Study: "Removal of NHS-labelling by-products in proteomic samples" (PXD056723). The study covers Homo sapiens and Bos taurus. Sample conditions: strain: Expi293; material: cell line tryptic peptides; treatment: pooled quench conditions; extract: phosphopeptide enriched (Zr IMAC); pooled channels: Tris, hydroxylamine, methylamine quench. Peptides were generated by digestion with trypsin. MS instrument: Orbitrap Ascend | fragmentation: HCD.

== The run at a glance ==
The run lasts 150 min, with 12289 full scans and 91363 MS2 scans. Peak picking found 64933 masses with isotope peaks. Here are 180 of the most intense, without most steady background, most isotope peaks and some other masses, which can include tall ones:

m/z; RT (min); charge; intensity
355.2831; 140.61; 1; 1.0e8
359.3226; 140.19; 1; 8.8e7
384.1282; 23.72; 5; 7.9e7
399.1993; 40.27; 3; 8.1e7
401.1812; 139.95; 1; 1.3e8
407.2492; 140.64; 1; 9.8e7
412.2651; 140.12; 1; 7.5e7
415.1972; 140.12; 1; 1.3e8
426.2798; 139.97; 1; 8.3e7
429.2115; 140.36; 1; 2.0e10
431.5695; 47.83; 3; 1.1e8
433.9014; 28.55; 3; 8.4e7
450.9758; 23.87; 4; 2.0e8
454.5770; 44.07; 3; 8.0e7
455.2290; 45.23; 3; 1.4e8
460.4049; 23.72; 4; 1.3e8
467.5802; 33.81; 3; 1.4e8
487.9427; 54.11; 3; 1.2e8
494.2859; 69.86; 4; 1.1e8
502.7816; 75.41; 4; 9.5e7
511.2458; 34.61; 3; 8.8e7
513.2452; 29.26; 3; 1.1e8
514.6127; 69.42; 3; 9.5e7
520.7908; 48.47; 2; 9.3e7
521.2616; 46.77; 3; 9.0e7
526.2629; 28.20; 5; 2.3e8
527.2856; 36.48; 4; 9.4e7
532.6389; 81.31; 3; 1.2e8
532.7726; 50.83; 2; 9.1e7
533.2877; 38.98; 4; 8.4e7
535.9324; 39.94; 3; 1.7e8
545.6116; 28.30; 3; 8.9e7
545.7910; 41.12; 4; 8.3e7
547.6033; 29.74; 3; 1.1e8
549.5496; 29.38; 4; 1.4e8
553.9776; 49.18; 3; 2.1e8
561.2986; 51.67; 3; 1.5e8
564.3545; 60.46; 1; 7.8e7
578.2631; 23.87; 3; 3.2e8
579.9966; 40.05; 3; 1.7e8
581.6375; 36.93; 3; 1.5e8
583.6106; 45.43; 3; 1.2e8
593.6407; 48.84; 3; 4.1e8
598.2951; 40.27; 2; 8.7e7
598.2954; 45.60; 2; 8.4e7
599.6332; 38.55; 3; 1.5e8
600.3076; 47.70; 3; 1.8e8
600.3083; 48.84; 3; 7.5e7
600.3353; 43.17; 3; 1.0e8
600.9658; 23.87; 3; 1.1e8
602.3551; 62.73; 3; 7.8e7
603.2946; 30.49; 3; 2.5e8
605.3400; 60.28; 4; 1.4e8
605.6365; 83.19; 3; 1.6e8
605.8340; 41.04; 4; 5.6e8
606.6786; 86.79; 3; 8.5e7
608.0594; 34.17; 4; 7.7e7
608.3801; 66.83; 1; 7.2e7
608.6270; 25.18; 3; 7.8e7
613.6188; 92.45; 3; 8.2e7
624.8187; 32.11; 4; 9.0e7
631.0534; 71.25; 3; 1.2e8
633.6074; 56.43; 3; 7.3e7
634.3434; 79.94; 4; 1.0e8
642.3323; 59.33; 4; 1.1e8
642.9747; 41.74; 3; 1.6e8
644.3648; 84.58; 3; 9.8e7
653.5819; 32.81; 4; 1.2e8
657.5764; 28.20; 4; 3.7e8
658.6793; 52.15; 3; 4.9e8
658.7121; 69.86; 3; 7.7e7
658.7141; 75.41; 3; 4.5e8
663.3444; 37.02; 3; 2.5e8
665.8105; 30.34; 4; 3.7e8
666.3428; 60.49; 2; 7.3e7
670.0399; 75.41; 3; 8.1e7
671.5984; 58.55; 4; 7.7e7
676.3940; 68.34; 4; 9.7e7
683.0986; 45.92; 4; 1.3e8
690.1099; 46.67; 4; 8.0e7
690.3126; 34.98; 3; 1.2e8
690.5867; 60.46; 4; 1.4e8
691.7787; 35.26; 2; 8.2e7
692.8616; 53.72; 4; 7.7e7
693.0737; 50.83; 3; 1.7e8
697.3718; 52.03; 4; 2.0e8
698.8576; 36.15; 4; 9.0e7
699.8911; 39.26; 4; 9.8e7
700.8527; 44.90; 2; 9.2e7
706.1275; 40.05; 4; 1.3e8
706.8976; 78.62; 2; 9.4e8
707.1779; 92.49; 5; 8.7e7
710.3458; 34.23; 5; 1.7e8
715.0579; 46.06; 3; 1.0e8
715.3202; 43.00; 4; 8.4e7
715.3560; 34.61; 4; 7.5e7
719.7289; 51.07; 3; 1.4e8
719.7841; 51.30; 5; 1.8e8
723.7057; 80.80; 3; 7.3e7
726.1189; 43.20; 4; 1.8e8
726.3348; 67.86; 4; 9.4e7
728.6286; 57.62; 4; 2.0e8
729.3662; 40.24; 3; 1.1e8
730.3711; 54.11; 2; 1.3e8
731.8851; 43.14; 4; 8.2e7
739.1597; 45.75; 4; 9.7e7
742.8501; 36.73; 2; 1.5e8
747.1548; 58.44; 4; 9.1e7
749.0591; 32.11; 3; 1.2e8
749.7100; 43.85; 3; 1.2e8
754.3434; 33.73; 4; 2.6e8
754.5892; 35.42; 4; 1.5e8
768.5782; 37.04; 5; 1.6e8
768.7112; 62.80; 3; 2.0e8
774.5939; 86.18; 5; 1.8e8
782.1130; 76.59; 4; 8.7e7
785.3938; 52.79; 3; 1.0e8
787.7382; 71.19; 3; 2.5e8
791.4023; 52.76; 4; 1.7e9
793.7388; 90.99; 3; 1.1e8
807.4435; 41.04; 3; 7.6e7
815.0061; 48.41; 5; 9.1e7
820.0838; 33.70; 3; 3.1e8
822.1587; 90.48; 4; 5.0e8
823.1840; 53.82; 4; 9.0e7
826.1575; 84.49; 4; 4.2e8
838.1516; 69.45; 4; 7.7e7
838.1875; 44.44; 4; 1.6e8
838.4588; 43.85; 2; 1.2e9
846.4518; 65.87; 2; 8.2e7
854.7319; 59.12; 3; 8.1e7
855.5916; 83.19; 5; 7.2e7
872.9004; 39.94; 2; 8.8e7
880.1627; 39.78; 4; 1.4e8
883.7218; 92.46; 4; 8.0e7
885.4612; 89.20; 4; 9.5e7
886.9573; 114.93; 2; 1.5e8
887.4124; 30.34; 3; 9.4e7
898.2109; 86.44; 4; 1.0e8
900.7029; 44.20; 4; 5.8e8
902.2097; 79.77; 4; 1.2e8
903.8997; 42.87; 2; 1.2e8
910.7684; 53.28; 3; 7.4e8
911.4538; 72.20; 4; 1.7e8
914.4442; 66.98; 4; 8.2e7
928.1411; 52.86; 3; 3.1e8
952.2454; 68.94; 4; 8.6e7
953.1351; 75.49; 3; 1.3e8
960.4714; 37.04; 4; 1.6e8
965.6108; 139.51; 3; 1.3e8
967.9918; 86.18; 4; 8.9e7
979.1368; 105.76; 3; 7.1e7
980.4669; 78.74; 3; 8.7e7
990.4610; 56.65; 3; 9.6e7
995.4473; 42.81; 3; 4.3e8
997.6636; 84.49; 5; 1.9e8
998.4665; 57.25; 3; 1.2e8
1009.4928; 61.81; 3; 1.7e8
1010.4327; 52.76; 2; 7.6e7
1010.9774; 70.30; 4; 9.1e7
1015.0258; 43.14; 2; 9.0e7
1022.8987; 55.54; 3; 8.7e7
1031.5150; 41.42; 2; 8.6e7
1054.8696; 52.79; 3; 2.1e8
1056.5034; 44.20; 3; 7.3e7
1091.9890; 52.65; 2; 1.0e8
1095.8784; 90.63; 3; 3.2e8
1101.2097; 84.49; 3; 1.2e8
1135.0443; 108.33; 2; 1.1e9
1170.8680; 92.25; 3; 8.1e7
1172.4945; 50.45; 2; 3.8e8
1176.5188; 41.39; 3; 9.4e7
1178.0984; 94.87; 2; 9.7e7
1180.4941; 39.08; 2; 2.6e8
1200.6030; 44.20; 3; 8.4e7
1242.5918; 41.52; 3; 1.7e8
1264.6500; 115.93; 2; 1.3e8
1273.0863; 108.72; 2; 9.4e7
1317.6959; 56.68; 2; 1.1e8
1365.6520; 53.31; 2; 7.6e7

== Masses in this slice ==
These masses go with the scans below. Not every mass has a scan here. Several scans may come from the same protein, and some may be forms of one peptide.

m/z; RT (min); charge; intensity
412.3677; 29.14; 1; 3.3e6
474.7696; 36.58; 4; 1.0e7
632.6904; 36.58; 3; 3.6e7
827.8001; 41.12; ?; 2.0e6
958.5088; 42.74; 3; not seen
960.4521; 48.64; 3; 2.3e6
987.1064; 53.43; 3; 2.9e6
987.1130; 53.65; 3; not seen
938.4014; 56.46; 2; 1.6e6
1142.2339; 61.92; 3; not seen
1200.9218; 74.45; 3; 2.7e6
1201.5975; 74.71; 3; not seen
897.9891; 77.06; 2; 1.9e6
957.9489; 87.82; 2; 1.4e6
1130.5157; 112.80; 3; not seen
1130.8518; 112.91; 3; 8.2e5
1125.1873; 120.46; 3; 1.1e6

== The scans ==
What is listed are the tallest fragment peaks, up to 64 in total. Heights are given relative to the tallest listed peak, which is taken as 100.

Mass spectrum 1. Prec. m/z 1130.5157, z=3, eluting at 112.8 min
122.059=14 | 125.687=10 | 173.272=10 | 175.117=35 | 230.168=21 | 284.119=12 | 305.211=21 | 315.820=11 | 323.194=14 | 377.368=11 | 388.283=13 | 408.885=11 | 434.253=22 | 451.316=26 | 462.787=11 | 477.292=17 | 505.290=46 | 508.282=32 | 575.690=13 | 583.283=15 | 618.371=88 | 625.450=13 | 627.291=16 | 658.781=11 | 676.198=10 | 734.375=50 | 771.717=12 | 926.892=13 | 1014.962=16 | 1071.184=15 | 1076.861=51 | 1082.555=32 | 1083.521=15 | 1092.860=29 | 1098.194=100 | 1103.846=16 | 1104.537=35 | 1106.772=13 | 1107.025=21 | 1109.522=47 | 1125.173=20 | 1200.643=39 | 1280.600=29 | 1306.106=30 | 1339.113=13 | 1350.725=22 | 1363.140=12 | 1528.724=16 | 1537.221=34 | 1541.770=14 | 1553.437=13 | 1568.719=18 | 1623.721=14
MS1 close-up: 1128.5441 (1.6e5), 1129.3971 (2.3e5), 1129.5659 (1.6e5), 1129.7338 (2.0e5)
Labelled peaks:
ion	m/z
y1	175.117
y4	508.282
y6	734.375
b1	434.253
b2	505.290
b3	618.371
b8	1200.643
a2	477.292
int. PEG	284.119
int. PWGLE	583.283
tag ion	305.211
Peptide: [TMTpro]-EALPWGLEPQDVQSSDEM[Oxidation]RS[Phospho]PEGYLR
P(correct): 0.35
Also possible: [TMTpro]-EALPWGLEPQDVQS[Phospho]SDEM[Oxidation]RSPEGYLR (confidence 0.25); [TMTpro]-EALPWGLEPQDVQSS[Phospho]DEM[Oxidation]RSPEGYLR (confidence 0.25)
The peaks do not settle the modification site.
From: Zinc finger protein 768 (ZNF768, Q9H5H4)

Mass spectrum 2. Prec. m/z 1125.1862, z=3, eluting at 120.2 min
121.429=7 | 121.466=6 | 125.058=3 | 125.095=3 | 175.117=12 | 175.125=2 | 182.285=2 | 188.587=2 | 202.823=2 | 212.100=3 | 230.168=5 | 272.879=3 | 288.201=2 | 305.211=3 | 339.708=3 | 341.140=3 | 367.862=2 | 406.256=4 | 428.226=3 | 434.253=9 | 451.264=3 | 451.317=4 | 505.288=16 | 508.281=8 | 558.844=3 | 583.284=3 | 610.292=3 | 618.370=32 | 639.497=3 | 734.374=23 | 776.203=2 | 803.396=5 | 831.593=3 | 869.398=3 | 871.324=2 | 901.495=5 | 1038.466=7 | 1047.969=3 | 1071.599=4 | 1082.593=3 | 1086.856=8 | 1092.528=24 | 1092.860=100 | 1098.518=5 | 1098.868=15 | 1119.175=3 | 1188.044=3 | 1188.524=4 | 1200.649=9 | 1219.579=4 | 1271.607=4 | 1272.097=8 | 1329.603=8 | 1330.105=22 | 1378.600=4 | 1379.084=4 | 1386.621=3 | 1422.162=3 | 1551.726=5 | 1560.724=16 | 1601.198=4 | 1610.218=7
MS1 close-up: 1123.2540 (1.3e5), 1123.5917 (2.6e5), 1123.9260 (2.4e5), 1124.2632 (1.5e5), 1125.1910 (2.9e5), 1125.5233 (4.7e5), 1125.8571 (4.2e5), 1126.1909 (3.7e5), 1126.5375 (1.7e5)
Labelled peaks:
ion	m/z
y1	175.117
y2	288.201
y3	451.264
y4	508.281
y6	734.374
y9	1188.524
y23++	1378.600
b1	434.253
b2	505.288
b3	618.370
b5	901.495
b7	1071.599
b8	1200.649
y7-H3PO4	803.396
y10-H3PO4	1219.579
y10-H3PO4++	610.292
y18-H3PO4++	1038.466
y21-H3PO4++	1188.044
y23-H3PO4++	1329.603
b20-H3PO4++	1271.607
a1	406.256
precursor-H3PO4+++	1092.528
precursor-H2O+++	1119.175
int. PQD	341.140
int. PWGLE	583.284
tag ion	305.211
y23-H3PO4++ 13C	1330.105
Peptide: [TMTpro]-EALPWGLEPQDVQSSDEMRS[Phospho]PEGYLR
P(correct): 0.99
Also possible: none close
From: Zinc finger protein 768 (ZNF768, Q9H5H4)

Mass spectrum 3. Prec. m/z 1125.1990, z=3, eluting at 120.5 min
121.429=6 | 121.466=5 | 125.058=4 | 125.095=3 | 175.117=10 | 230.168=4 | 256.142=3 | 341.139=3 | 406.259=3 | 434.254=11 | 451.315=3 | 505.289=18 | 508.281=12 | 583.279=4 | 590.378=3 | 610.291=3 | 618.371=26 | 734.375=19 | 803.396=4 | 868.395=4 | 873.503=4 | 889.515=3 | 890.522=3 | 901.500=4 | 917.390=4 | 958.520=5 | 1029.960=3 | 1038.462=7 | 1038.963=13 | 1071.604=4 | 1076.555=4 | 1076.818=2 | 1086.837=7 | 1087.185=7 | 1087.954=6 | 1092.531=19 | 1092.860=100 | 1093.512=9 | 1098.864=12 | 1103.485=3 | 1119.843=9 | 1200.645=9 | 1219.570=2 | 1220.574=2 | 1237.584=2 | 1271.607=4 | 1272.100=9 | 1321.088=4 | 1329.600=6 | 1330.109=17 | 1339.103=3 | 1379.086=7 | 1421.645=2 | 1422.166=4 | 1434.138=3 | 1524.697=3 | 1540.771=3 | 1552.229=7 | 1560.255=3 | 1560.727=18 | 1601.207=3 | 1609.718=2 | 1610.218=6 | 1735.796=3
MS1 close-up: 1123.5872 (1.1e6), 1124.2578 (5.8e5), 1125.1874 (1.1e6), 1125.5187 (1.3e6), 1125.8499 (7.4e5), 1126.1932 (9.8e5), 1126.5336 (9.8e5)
Same precursor as scan 2 and at about the same time. The peaks in common include that scan's b2, b3, b5, b7, b8, y1, y4 and y6.
Labelled peaks:
ion	m/z
y1	175.117
y4	508.281
y6	734.375
y15++	917.390
b1	434.254
b2	505.289
b3	618.371
b5	901.500
b6	958.520
b7	1071.604
b8	1200.645
b11	1540.771
y7-H3PO4	803.396
y10-H3PO4	1219.570
y10-H3PO4++	610.291
y15-H3PO4	1735.796
y15-H3PO4++	868.395
y18-H3PO4++	1038.462
y23-H3PO4++	1329.600
b20-H3PO4++	1271.607
a1	406.259
a3	590.378
a5	873.503
precursor-H3PO4+++	1092.531
int. PQD	341.139
int. PWGLE	583.279
y18-H3PO4++ 13C	1038.963
y10-H3PO4 13C	1220.574
b20-H3PO4++ 13C	1272.100
y23-H3PO4++ 13C	1330.109
Peptide: [TMTpro]-EALPWGLEPQDVQSSDEMRS[Phospho]PEGYLR
P(correct): 0.85
Also possible: something unlisted (confidence 0.15)
From: Zinc finger protein 768 (ZNF768, Q9H5H4)

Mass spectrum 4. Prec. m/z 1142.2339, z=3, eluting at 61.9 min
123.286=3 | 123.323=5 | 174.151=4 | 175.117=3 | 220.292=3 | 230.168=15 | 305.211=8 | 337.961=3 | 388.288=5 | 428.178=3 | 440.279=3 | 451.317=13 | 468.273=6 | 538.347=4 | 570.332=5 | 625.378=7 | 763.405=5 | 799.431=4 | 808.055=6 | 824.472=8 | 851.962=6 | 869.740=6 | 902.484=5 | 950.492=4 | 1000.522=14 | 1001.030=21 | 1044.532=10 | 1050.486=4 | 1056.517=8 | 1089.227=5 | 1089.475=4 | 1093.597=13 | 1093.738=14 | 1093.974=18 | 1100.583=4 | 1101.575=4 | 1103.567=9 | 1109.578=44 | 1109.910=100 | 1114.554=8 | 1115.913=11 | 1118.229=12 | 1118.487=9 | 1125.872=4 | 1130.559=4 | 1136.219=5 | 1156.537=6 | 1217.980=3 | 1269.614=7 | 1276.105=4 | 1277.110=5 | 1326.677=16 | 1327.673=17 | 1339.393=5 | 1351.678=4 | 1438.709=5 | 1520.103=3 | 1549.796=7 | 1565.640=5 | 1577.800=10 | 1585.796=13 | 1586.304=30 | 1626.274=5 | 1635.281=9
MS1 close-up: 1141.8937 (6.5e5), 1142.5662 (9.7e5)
Labelled peaks:
ion	m/z
y1	451.317
y2	538.347
y3	625.378
y5	824.472
y7	1100.583
y9	1326.677
b1	468.273
b7	1156.537
b8	1269.614
b12-H3PO4++	1000.522
a1	440.279
precursor-NH3+++	1136.219
tag ion	305.211
b12-H3PO4++ 13C	1001.030
y9 13C	1327.673
Peptide: [TMTpro]-YESQNTELK[TMTpro]TQS[Phospho]PEFEAQSSK[TMTpro] at M+1
P(correct): 0.85
Also possible: [TMTpro]-YESQNTELK[TMTpro]T[Phospho]QSPEFEAQSSK[TMTpro] at M+1 (confidence 0.05)
The peaks do not settle the modification site.
From: Zinc finger protein 768 (ZNF768, Q9H5H4)

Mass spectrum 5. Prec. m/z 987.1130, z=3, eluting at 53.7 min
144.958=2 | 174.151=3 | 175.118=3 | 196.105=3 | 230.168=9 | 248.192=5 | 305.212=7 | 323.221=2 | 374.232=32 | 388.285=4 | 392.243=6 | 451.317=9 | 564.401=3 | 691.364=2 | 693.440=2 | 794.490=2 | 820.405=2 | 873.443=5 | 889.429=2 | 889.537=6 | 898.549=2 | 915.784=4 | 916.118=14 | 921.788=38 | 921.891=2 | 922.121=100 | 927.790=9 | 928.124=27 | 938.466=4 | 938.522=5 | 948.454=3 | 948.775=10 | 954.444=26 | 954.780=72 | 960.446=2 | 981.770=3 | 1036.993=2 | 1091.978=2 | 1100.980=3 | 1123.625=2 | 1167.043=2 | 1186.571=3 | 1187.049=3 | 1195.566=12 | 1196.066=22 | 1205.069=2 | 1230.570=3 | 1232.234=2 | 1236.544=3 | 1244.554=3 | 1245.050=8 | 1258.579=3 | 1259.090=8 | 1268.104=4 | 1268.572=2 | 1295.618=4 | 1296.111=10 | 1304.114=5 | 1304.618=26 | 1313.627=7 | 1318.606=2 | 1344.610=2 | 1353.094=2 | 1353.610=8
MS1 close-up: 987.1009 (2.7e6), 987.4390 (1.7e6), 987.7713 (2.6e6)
Labelled peaks:
ion	m/z
y1	451.317
y2	564.401
y3	693.440
y4	794.490
y7	1123.625
y12++	873.443
y18++	1244.554
y15-H3PO4++	1036.993
y18-H3PO4++	1195.566
b4-H3PO4	691.364
b5-H3PO4	820.405
precursor-H3PO4+++	954.444
tag ion	305.212
precursor-H3PO4+++ 13C	954.780
y18-H3PO4++ 13C	1196.066
Peptide: [TMTpro]-S[Phospho]PGYES[Phospho]ESSRYESQNTELK[TMTpro]
P(correct): 0.70
Also possible: [TMTpro]-S[Phospho]PGYESES[Phospho]SRYESQNTELK[TMTpro] (confidence 0.10); [TMTpro]-S[Phospho]PGYESESS[Phospho]RYESQNTELK[TMTpro] (confidence 0.10); something unlisted (confidence 0.10)
The peaks do not settle the modification site.
From: Zinc finger protein 768 (ZNF768, Q9H5H4)

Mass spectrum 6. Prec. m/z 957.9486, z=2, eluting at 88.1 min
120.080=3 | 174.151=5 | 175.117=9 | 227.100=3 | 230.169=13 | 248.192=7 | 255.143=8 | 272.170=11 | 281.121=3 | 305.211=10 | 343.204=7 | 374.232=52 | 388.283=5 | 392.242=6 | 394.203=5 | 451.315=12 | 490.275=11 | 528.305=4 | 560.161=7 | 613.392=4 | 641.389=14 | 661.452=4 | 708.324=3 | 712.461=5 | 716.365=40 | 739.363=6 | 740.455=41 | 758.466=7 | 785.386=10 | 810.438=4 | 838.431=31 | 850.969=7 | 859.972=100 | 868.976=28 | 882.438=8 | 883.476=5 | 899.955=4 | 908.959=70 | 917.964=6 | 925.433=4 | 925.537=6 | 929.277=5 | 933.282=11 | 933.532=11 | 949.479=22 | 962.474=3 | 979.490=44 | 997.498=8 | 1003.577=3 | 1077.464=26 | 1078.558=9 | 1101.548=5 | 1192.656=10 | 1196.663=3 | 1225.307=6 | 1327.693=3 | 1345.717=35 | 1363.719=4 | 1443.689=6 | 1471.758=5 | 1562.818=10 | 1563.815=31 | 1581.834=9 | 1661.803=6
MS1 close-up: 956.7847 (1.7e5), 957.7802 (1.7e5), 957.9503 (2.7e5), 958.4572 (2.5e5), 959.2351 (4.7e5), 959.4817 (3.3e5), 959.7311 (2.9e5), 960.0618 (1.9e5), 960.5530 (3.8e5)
Labelled peaks:
ion	m/z
y1	175.117
y2	272.170
y3	343.204
y4	490.275
y6	716.365
y9	1077.464
y13	1443.689
b4	739.363
b5	838.431
y2-NH3	255.143
y7-H3PO4	785.386
y8-H3PO4	882.438
y9-H3PO4	979.490
y10-H3PO4	1078.558
y13-H3PO4	1345.717
b3-H3PO4	528.305
b4-H3PO4	641.389
b5-H3PO4	740.455
b8-H3PO4	1101.548
a5	810.438
precursor-H3PO4++	908.959
int. PE	227.100
immonium F	120.080
tag ion	305.211
Peptide: [TMTpro]-S[Phospho]PGLVPPS[Phospho]PEFAPR
P(correct): 0.99
Also possible: none close
From: Zinc finger protein 768 (ZNF768, Q9H5H4)

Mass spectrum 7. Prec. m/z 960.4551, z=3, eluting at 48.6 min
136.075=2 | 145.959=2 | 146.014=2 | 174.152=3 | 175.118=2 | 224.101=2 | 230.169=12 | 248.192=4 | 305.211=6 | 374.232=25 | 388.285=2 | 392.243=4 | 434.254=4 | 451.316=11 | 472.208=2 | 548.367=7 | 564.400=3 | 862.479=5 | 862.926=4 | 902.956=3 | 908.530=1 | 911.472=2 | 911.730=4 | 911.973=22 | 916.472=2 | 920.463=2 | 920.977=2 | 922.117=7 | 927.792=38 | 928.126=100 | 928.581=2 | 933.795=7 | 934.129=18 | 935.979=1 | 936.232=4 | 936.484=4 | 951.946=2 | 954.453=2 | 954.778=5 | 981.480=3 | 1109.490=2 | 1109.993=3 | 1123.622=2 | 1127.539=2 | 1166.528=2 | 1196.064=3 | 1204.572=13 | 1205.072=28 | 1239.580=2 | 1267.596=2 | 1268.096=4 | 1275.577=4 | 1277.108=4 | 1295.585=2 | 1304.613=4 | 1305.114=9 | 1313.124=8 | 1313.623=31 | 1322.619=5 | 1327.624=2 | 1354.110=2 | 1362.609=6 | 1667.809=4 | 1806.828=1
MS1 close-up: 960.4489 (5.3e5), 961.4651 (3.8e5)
Labelled peaks:
ion	m/z
y1	451.316
y2	564.400
y5	908.530
y7	1123.622
y14++	981.480
y16++	1127.539
y18++	1204.572
b1	472.208
y18-NH3++	1196.064
b17-H3PO4++	1109.490
precursor-H3PO4+++	927.792
precursor-H2O+++	954.453
precursor-NH3+++	954.778
immonium Y	136.075
tag ion	305.211
precursor-H3PO4+++ 13C	928.126
b17-H3PO4++ 13C	1109.993
y18++ 13C	1205.072
Peptide: [TMTpro]-S[Phospho]PGYESESSRYESQNTELK[TMTpro]
P(correct): 0.90
Also possible: none close
From: Zinc finger protein 768 (ZNF768, Q9H5H4)

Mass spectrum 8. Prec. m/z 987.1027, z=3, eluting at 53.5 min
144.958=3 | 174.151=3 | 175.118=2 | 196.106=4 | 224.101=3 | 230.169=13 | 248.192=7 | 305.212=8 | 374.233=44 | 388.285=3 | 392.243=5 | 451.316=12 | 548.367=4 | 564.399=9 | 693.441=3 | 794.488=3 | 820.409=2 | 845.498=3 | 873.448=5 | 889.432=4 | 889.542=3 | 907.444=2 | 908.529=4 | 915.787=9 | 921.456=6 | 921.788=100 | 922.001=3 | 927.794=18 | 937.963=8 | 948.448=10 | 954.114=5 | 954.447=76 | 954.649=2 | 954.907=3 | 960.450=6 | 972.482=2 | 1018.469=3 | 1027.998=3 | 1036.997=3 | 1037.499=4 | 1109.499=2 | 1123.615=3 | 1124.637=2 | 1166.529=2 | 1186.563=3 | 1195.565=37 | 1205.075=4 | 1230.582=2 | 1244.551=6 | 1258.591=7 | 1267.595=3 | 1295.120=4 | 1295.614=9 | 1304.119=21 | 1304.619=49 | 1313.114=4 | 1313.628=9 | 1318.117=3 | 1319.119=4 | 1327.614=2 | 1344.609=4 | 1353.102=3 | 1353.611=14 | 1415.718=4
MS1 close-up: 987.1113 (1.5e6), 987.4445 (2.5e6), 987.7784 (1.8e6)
Relative to scan 7, this peptide measures about 79.94 Da heavier. The peaks in common include scan 7's y1, y2, y5 and y7. Moved by the same mass, divided by the ion's charge: that scan's y18++ to 1244.551.
Labelled peaks:
ion	m/z
y1	451.316
y2	564.399
y3	693.441
y4	794.488
y5	908.529
y7	1123.615
y9	1415.718
y12++	873.448
y13++	937.963
y18++	1244.551
y14-H3PO4++	972.482
y15-H3PO4++	1036.997
y18-H3PO4++	1195.565
b5-H3PO4	820.409
precursor-H3PO4+++	954.447
tag ion	305.212
y15-H3PO4++ 13C	1037.499
Peptide: [TMTpro]-S[Phospho]PGYES[Phospho]ESSRYESQNTELK[TMTpro]
P(correct): 0.70
Also possible: [TMTpro]-S[Phospho]PGYESES[Phospho]SRYESQNTELK[TMTpro] (confidence 0.15); [TMTpro]-S[Phospho]PGYESESS[Phospho]RYESQNTELK[TMTpro] (confidence 0.10)
The peaks do not settle the modification site.
From: Zinc finger protein 768 (ZNF768, Q9H5H4)

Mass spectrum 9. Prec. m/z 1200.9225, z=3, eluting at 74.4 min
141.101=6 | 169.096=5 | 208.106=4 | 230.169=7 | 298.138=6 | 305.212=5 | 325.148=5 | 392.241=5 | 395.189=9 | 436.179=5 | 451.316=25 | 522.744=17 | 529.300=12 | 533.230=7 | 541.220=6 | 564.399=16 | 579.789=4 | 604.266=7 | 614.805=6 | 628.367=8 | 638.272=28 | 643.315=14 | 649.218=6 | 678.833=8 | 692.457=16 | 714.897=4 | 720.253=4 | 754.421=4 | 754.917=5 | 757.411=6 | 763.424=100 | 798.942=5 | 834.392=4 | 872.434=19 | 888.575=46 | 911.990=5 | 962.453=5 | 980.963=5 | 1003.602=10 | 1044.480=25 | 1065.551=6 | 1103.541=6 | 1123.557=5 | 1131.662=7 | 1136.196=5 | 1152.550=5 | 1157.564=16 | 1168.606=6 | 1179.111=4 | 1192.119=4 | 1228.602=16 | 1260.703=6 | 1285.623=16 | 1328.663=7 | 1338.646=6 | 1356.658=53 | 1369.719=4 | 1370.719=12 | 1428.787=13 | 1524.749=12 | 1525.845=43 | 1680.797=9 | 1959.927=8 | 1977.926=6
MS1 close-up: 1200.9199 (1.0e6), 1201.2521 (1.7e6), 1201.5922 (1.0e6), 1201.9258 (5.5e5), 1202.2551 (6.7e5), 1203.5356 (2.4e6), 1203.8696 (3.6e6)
Labelled peaks:
ion	m/z
y1	451.316
y2	564.399
y3	692.457
y5	888.575
y6	1003.602
y7	1131.662
y8	1260.703
y10	1428.787
y10++	714.897
y11	1525.845
y11++	763.424
y12++	798.942
y14++	911.990
b1	392.241
b2	529.300
b3	628.367
b4	757.411
b5	872.434
b7	1044.480
b7++	522.744
b8	1157.564
b9	1228.602
b9++	614.805
b10	1285.623
b10++	643.315
b11	1356.658
b11++	678.833
b13	1524.749
y11-H2O++	754.421
y11-NH3++	754.917
b11-H2O	1338.646
b15-H3PO4	1680.797
b18-H3PO4	1977.926
a11	1328.663
int. AP-CO	141.101
int. AP	169.096
int. PEA	298.138
int. PEAP	395.189
int. PAEQD	541.220
int. PPAEQD	638.272
int. PASS[Phospho]PE	649.218
tag ion	305.212
Peptide: [TMTpro]-SHVEDGDIAGAPASS[Phospho]PEAPPAEQDPVQLK[TMTpro]
P(correct): 0.80
Also possible: [TMTpro]-SHVEDGDIAGAPAS[Phospho]SPEAPPAEQDPVQLK[TMTpro] (confidence 0.20)
The peaks do not settle the modification site.
From: Ribosome-binding protein 1 (RRBP1, Q9P2E9)

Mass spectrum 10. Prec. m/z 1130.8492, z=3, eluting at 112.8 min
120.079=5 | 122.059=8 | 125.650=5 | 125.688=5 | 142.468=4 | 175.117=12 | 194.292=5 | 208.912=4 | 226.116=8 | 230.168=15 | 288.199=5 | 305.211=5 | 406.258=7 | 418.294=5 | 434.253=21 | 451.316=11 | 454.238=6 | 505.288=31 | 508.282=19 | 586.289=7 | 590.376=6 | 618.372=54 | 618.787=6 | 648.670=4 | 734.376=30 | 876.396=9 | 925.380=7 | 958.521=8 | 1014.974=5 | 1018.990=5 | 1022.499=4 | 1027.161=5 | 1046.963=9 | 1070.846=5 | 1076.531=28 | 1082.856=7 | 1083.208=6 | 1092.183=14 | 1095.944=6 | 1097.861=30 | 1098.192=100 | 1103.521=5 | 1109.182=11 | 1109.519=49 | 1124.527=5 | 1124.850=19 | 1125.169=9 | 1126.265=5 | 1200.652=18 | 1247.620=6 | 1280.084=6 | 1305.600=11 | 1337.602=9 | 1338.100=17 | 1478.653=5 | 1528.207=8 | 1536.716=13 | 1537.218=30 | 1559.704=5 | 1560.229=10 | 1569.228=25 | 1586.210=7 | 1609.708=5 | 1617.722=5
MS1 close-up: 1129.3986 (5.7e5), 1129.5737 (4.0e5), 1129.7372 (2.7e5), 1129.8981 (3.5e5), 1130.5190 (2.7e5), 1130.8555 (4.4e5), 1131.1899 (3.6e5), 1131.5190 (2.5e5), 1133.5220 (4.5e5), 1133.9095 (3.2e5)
Labelled peaks:
ion	m/z
y1	175.117
y2	288.199
y4	508.282
y6	734.376
y15++	925.380
y25++	1478.653
b1	434.253
b2	505.288
b3	618.372
b6	958.521
b8	1200.652
y15-H3PO4++	876.396
y23-H3PO4++	1337.602
a1	406.258
a3	590.376
precursor-H3PO4+++	1097.861
precursor-CH4SO+++	1109.182
precursor-NH3+++	1124.850
int. LPWG	454.238
tag ion	305.211
precursor-H3PO4+++ 13C	1098.192
precursor-CH4SO+++ 13C	1109.519
y23-H3PO4++ 13C	1338.100
Peptide: [TMTpro]-EALPWGLEPQDVQSSDEM[Oxidation]RS[Phospho]PEGYLR at M+1
P(correct): 0.50
Also possible: [TMTpro]-EALPWGLEPQDVQSS[Phospho]DEM[Oxidation]RSPEGYLR at M+1 (confidence 0.15); [TMTpro]-EALPWGLEPQ[Deamidated]DVQS[Phospho]SDEM[Oxidation]RSPEGYLR (confidence 0.15); [TMTpro]-EALPWGLEPQDVQS[Phospho]SDEM[Oxidation]RSPEGYLR at M+1 (confidence 0.15)
From: Zinc finger protein 768 (ZNF768, Q9H5H4)

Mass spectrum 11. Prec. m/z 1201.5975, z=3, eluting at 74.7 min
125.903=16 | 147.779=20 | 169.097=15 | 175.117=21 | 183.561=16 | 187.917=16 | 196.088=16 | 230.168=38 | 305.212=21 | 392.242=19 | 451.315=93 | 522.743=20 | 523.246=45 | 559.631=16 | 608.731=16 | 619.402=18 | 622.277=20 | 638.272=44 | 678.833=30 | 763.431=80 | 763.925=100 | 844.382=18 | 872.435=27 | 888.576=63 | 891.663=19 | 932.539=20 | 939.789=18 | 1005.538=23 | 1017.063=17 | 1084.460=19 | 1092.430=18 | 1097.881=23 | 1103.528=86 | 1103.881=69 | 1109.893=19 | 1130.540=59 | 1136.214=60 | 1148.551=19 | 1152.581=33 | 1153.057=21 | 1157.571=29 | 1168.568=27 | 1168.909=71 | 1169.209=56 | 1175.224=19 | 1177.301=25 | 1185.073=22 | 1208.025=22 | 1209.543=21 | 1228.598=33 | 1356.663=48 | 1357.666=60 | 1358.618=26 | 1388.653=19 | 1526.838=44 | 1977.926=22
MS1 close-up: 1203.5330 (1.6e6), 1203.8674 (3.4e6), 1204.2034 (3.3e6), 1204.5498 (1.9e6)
Labelled peaks:
ion	m/z
y1	451.315
y5	888.576
y11++	763.431
b1	392.242
b5	872.435
b7++	522.743
b8	1157.571
b9	1228.598
b11	1356.663
b11++	678.833
b18-H3PO4	1977.926
int. PPAEQ	523.246
int. PPAEQD	638.272
tag ion	305.212
b11 13C	1357.666
Peptide: [TMTpro]-SHVEDGDIAGAPASS[Phospho]PEAPPAEQDPVQLK[TMTpro] at M+2
P(correct): 0.70
Also possible: [TMTpro]-SHVEDGDIAGAPAS[Phospho]SPEAPPAEQDPVQLK[TMTpro] at M+2 (confidence 0.20); something unlisted (confidence 0.10)
The peaks do not settle the modification site.
From: Ribosome-binding protein 1 (RRBP1, Q9P2E9)

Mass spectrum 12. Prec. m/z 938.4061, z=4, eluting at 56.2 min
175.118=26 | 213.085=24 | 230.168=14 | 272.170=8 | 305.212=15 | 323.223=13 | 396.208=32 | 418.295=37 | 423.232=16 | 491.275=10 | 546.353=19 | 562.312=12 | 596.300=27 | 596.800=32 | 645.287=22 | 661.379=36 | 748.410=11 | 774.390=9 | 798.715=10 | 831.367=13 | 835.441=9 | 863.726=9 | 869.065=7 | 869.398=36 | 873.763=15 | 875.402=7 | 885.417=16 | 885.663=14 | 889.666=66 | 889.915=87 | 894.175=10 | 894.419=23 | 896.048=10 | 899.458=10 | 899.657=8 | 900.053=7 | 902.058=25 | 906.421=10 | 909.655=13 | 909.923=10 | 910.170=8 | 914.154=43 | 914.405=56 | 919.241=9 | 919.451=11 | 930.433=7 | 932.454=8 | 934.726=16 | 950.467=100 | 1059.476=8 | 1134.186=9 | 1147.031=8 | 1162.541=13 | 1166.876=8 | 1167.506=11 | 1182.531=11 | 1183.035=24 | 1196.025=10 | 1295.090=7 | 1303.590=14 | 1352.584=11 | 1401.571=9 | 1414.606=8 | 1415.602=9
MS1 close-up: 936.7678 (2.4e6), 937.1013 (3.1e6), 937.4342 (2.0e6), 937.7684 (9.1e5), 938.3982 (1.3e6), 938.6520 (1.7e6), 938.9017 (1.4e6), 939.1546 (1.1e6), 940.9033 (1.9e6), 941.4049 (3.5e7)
Labelled peaks:
ion	m/z
y1	175.118
y3	423.232
y6++	396.208
y10++	645.287
b1	418.295
b2	546.353
b3	661.379
b4	748.410
b5	835.441
b6	950.467
b8	1162.541
y6-NH3	774.390
y10-H3PO4++	596.300
b6-H2O	932.454
b10-NH3	1303.590
b20-H3PO4++	1182.531
tag ion	305.212
y10-H3PO4++ 13C	596.800
b20-H3PO4++ 13C	1183.035
Peptide: [TMTpro]-LQDSSDPDTGSEEEGSSRLS[Phospho]PPHS[Phospho]PRDFTR
P(correct): 0.65
Also possible: [TMTpro]-LQDSSDPDTGSEEEGSS[Phospho]RLSPPHS[Phospho]PRDFTR (confidence 0.05); [TMTpro]-LQDSSDPDTGSEEEGS[Phospho]SRLSPPHS[Phospho]PRDFTR (confidence 0.05); [TMTpro]-LQDSSDPDTGS[Phospho]EEEGSSRLSPPHS[Phospho]PRDFTR (confidence 0.05)
The peaks do not settle the modification site.
From: Rho guanine nucleotide exchange factor 2 (ARHGEF2, Q92974)

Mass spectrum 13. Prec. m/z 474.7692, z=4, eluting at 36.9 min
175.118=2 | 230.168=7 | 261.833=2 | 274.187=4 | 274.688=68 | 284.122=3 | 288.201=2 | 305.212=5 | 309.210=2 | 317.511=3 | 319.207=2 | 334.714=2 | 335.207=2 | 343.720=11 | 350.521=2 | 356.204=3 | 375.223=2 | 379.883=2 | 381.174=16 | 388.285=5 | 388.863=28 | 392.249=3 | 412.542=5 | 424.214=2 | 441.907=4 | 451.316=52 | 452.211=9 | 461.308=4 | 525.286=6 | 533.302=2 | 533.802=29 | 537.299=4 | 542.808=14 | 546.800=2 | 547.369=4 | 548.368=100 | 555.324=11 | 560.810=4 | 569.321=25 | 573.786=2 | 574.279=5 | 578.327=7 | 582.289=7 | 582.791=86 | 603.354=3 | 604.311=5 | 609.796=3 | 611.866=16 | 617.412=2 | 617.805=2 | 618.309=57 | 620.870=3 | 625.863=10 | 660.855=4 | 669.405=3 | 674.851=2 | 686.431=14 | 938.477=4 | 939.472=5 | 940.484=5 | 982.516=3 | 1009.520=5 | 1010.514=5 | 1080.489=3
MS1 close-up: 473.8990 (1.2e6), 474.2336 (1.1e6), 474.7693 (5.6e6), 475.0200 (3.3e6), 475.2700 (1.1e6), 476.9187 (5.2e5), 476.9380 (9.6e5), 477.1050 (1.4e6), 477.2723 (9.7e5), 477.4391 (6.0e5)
Labelled peaks:
ion	m/z
y1	451.316
y2	548.368
y2++	274.688
b1	461.308
b2	617.412
b2++	309.210
b6+++	350.521
b7++	582.791
b7+++	388.863
b8++	618.309
b8+++	412.542
b9++	674.851
b3-H3PO4	686.431
b3-H3PO4++	343.720
b4-H3PO4++	392.249
b7-H3PO4++	533.802
b7-H2O++	573.786
b7-NH3++	574.279
b8-H3PO4++	569.321
b8-NH3++	609.796
b9-H3PO4++	625.863
int. PAD	284.122
int. PPAD	381.174
int. PPADA	452.211
tag ion	305.212
Peptide: [TMTpro]-RRS[Phospho]PPADAIPK[TMTpro]
P(correct): 0.99
Also possible: none close
From: Regulator of chromosome condensation (RCC1, P18754)

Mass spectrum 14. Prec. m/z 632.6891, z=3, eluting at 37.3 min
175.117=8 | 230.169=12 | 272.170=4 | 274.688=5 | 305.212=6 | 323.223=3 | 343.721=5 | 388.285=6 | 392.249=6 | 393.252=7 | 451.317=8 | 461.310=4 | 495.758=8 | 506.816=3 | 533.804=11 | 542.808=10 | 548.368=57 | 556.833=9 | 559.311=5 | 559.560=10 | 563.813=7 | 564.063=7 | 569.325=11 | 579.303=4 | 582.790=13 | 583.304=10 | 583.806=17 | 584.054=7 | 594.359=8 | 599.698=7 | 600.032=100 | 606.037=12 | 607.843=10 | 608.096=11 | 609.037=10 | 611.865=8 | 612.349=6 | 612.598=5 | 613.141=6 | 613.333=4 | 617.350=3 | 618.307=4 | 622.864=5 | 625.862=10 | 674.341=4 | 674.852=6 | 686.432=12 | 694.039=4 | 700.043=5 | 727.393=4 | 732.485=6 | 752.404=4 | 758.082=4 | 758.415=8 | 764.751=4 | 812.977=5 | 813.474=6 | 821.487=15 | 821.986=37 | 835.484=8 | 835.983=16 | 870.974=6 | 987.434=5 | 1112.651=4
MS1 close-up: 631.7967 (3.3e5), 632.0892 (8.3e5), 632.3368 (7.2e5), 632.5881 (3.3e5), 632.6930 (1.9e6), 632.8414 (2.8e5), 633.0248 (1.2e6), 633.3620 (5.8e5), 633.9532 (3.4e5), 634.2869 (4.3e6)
The same neutral mass as scan 13, at another charge and at about the same time. The peaks in common include scan 13's b1, b7++, b8++, b9++, y1, y2 and y2++.
Labelled peaks:
ion	m/z
y1	451.317
y2	548.368
y2++	274.688
y4	732.485
y8	1112.651
y8++	556.833
b1	461.310
b7++	582.790
b8++	618.307
b9++	674.852
b3-H3PO4	686.432
b3-H3PO4++	343.721
b4-H3PO4++	392.249
b7-H3PO4++	533.804
b8-H3PO4++	569.325
b9-H3PO4++	625.862
precursor-H3PO4+++	600.032
tag ion	305.212
Peptide: [TMTpro]-RRS[Phospho]PPADAIPK[TMTpro]
P(correct): 0.99
Also possible: none close
From: Regulator of chromosome condensation (RCC1, P18754)

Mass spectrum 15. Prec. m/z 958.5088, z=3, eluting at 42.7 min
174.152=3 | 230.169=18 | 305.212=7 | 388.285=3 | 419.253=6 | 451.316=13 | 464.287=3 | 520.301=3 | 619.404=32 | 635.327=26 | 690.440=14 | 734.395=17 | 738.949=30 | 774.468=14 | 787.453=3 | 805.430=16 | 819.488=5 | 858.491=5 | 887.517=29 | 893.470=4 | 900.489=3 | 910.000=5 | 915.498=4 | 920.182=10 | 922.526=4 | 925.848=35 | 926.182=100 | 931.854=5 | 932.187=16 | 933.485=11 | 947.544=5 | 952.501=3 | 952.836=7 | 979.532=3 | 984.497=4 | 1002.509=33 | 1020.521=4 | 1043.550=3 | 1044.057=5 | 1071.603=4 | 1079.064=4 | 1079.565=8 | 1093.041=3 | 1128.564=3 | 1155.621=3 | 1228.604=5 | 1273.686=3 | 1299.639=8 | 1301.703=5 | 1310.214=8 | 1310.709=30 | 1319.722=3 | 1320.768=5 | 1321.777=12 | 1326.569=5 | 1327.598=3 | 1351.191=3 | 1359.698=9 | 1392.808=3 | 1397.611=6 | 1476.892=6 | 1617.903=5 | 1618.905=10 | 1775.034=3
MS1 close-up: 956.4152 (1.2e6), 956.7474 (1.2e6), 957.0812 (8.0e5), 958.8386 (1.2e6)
Labelled peaks:
ion	m/z
y1	451.316
y3	619.404
y4	690.440
y5	819.488
y6	947.544
y8	1476.892
y8++	738.949
y9++	774.468
y11++	887.517
b1	419.253
b2	520.301
b3	635.327
b4	734.395
b5	805.430
b6	933.485
b9	1326.569
b10	1397.611
b7-H3PO4	1002.509
b9-H3PO4	1228.604
b10-H3PO4	1299.639
b14-H3PO4++	1043.550
b15-H3PO4++	1079.064
precursor-H3PO4+++	925.848
precursor-H2O+++	952.501
precursor-NH3+++	952.836
int. PK[TMTpro]QE	787.453
int. PK[TMTpro]QEA	858.491
tag ion	305.212
precursor-H3PO4+++ 13C	926.182
b14-H3PO4++ 13C	1044.057
b15-H3PO4++ 13C	1079.565
Peptide: [TMTpro]-NTDVAQS[Phospho]PEAPK[TMTpro]QEAPAK[TMTpro]
P(correct): 0.99
Also possible: none close
From: Ribosome-binding protein 1 (RRBP1, Q9P2E9)

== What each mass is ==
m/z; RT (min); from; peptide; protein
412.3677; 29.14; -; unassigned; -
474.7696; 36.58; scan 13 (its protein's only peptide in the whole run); [TMTpro]-RRS[Phospho]PPADAIPK[TMTpro]; RCC1 (rests on one peptide)
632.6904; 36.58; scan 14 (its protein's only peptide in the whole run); [TMTpro]-RRS[Phospho]PPADAIPK[TMTpro]; RCC1 (rests on one peptide)
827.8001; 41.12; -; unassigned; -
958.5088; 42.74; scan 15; [TMTpro]-NTDVAQS[Phospho]PEAPK[TMTpro]QEAPAK[TMTpro]; RRBP1
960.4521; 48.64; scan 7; [TMTpro]-S[Phospho]PGYESESSRYESQNTELK[TMTpro]; ZNF768
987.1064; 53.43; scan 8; [TMTpro]-S[Phospho]PGYES[Phospho]ESSRYESQNTELK[TMTpro] (site uncertain); ZNF768
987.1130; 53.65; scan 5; [TMTpro]-S[Phospho]PGYES[Phospho]ESSRYESQNTELK[TMTpro] (site uncertain); ZNF768
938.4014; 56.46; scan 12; [TMTpro]-LQDSSDPDTGSEEEGSSRLS[Phospho]PPHS[Phospho]PRDFTR (site uncertain); ARHGEF2
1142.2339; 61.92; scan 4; [TMTpro]-YESQNTELK[TMTpro]TQS[Phospho]PEFEAQSSK[TMTpro] at M+1 (site uncertain); ZNF768
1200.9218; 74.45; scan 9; [TMTpro]-SHVEDGDIAGAPASS[Phospho]PEAPPAEQDPVQLK[TMTpro] (site uncertain); RRBP1
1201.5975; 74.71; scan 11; [TMTpro]-SHVEDGDIAGAPASS[Phospho]PEAPPAEQDPVQLK[TMTpro] at M+2 (site uncertain); RRBP1
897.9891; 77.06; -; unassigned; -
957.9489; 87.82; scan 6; [TMTpro]-S[Phospho]PGLVPPS[Phospho]PEFAPR; ZNF768
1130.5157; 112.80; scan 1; [TMTpro]-EALPWGLEPQDVQSSDEM[Oxidation]RS[Phospho]PEGYLR (site uncertain); ZNF768
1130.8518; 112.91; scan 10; [TMTpro]-EALPWGLEPQDVQSSDEM[Oxidation]RS[Phospho]PEGYLR at M+1 (modification uncertain); ZNF768
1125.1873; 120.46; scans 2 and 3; [TMTpro]-EALPWGLEPQDVQSSDEMRS[Phospho]PEGYLR; ZNF768

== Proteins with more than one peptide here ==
- Scans 1, 2, 3, 4, 5, 6, 7, 8 and 10: 4 peptides of Zinc finger protein 768 (ZNF768, Q9H5H4). These scans cover residues 4-29, 90-103 and 139-169 of its 540 residues.
- Scans 9, 11 and 15: 2 peptides of Ribosome-binding protein 1 (RRBP1, Q9P2E9). These scans cover residues 609-626 and 1263-1291 of its 1410 residues.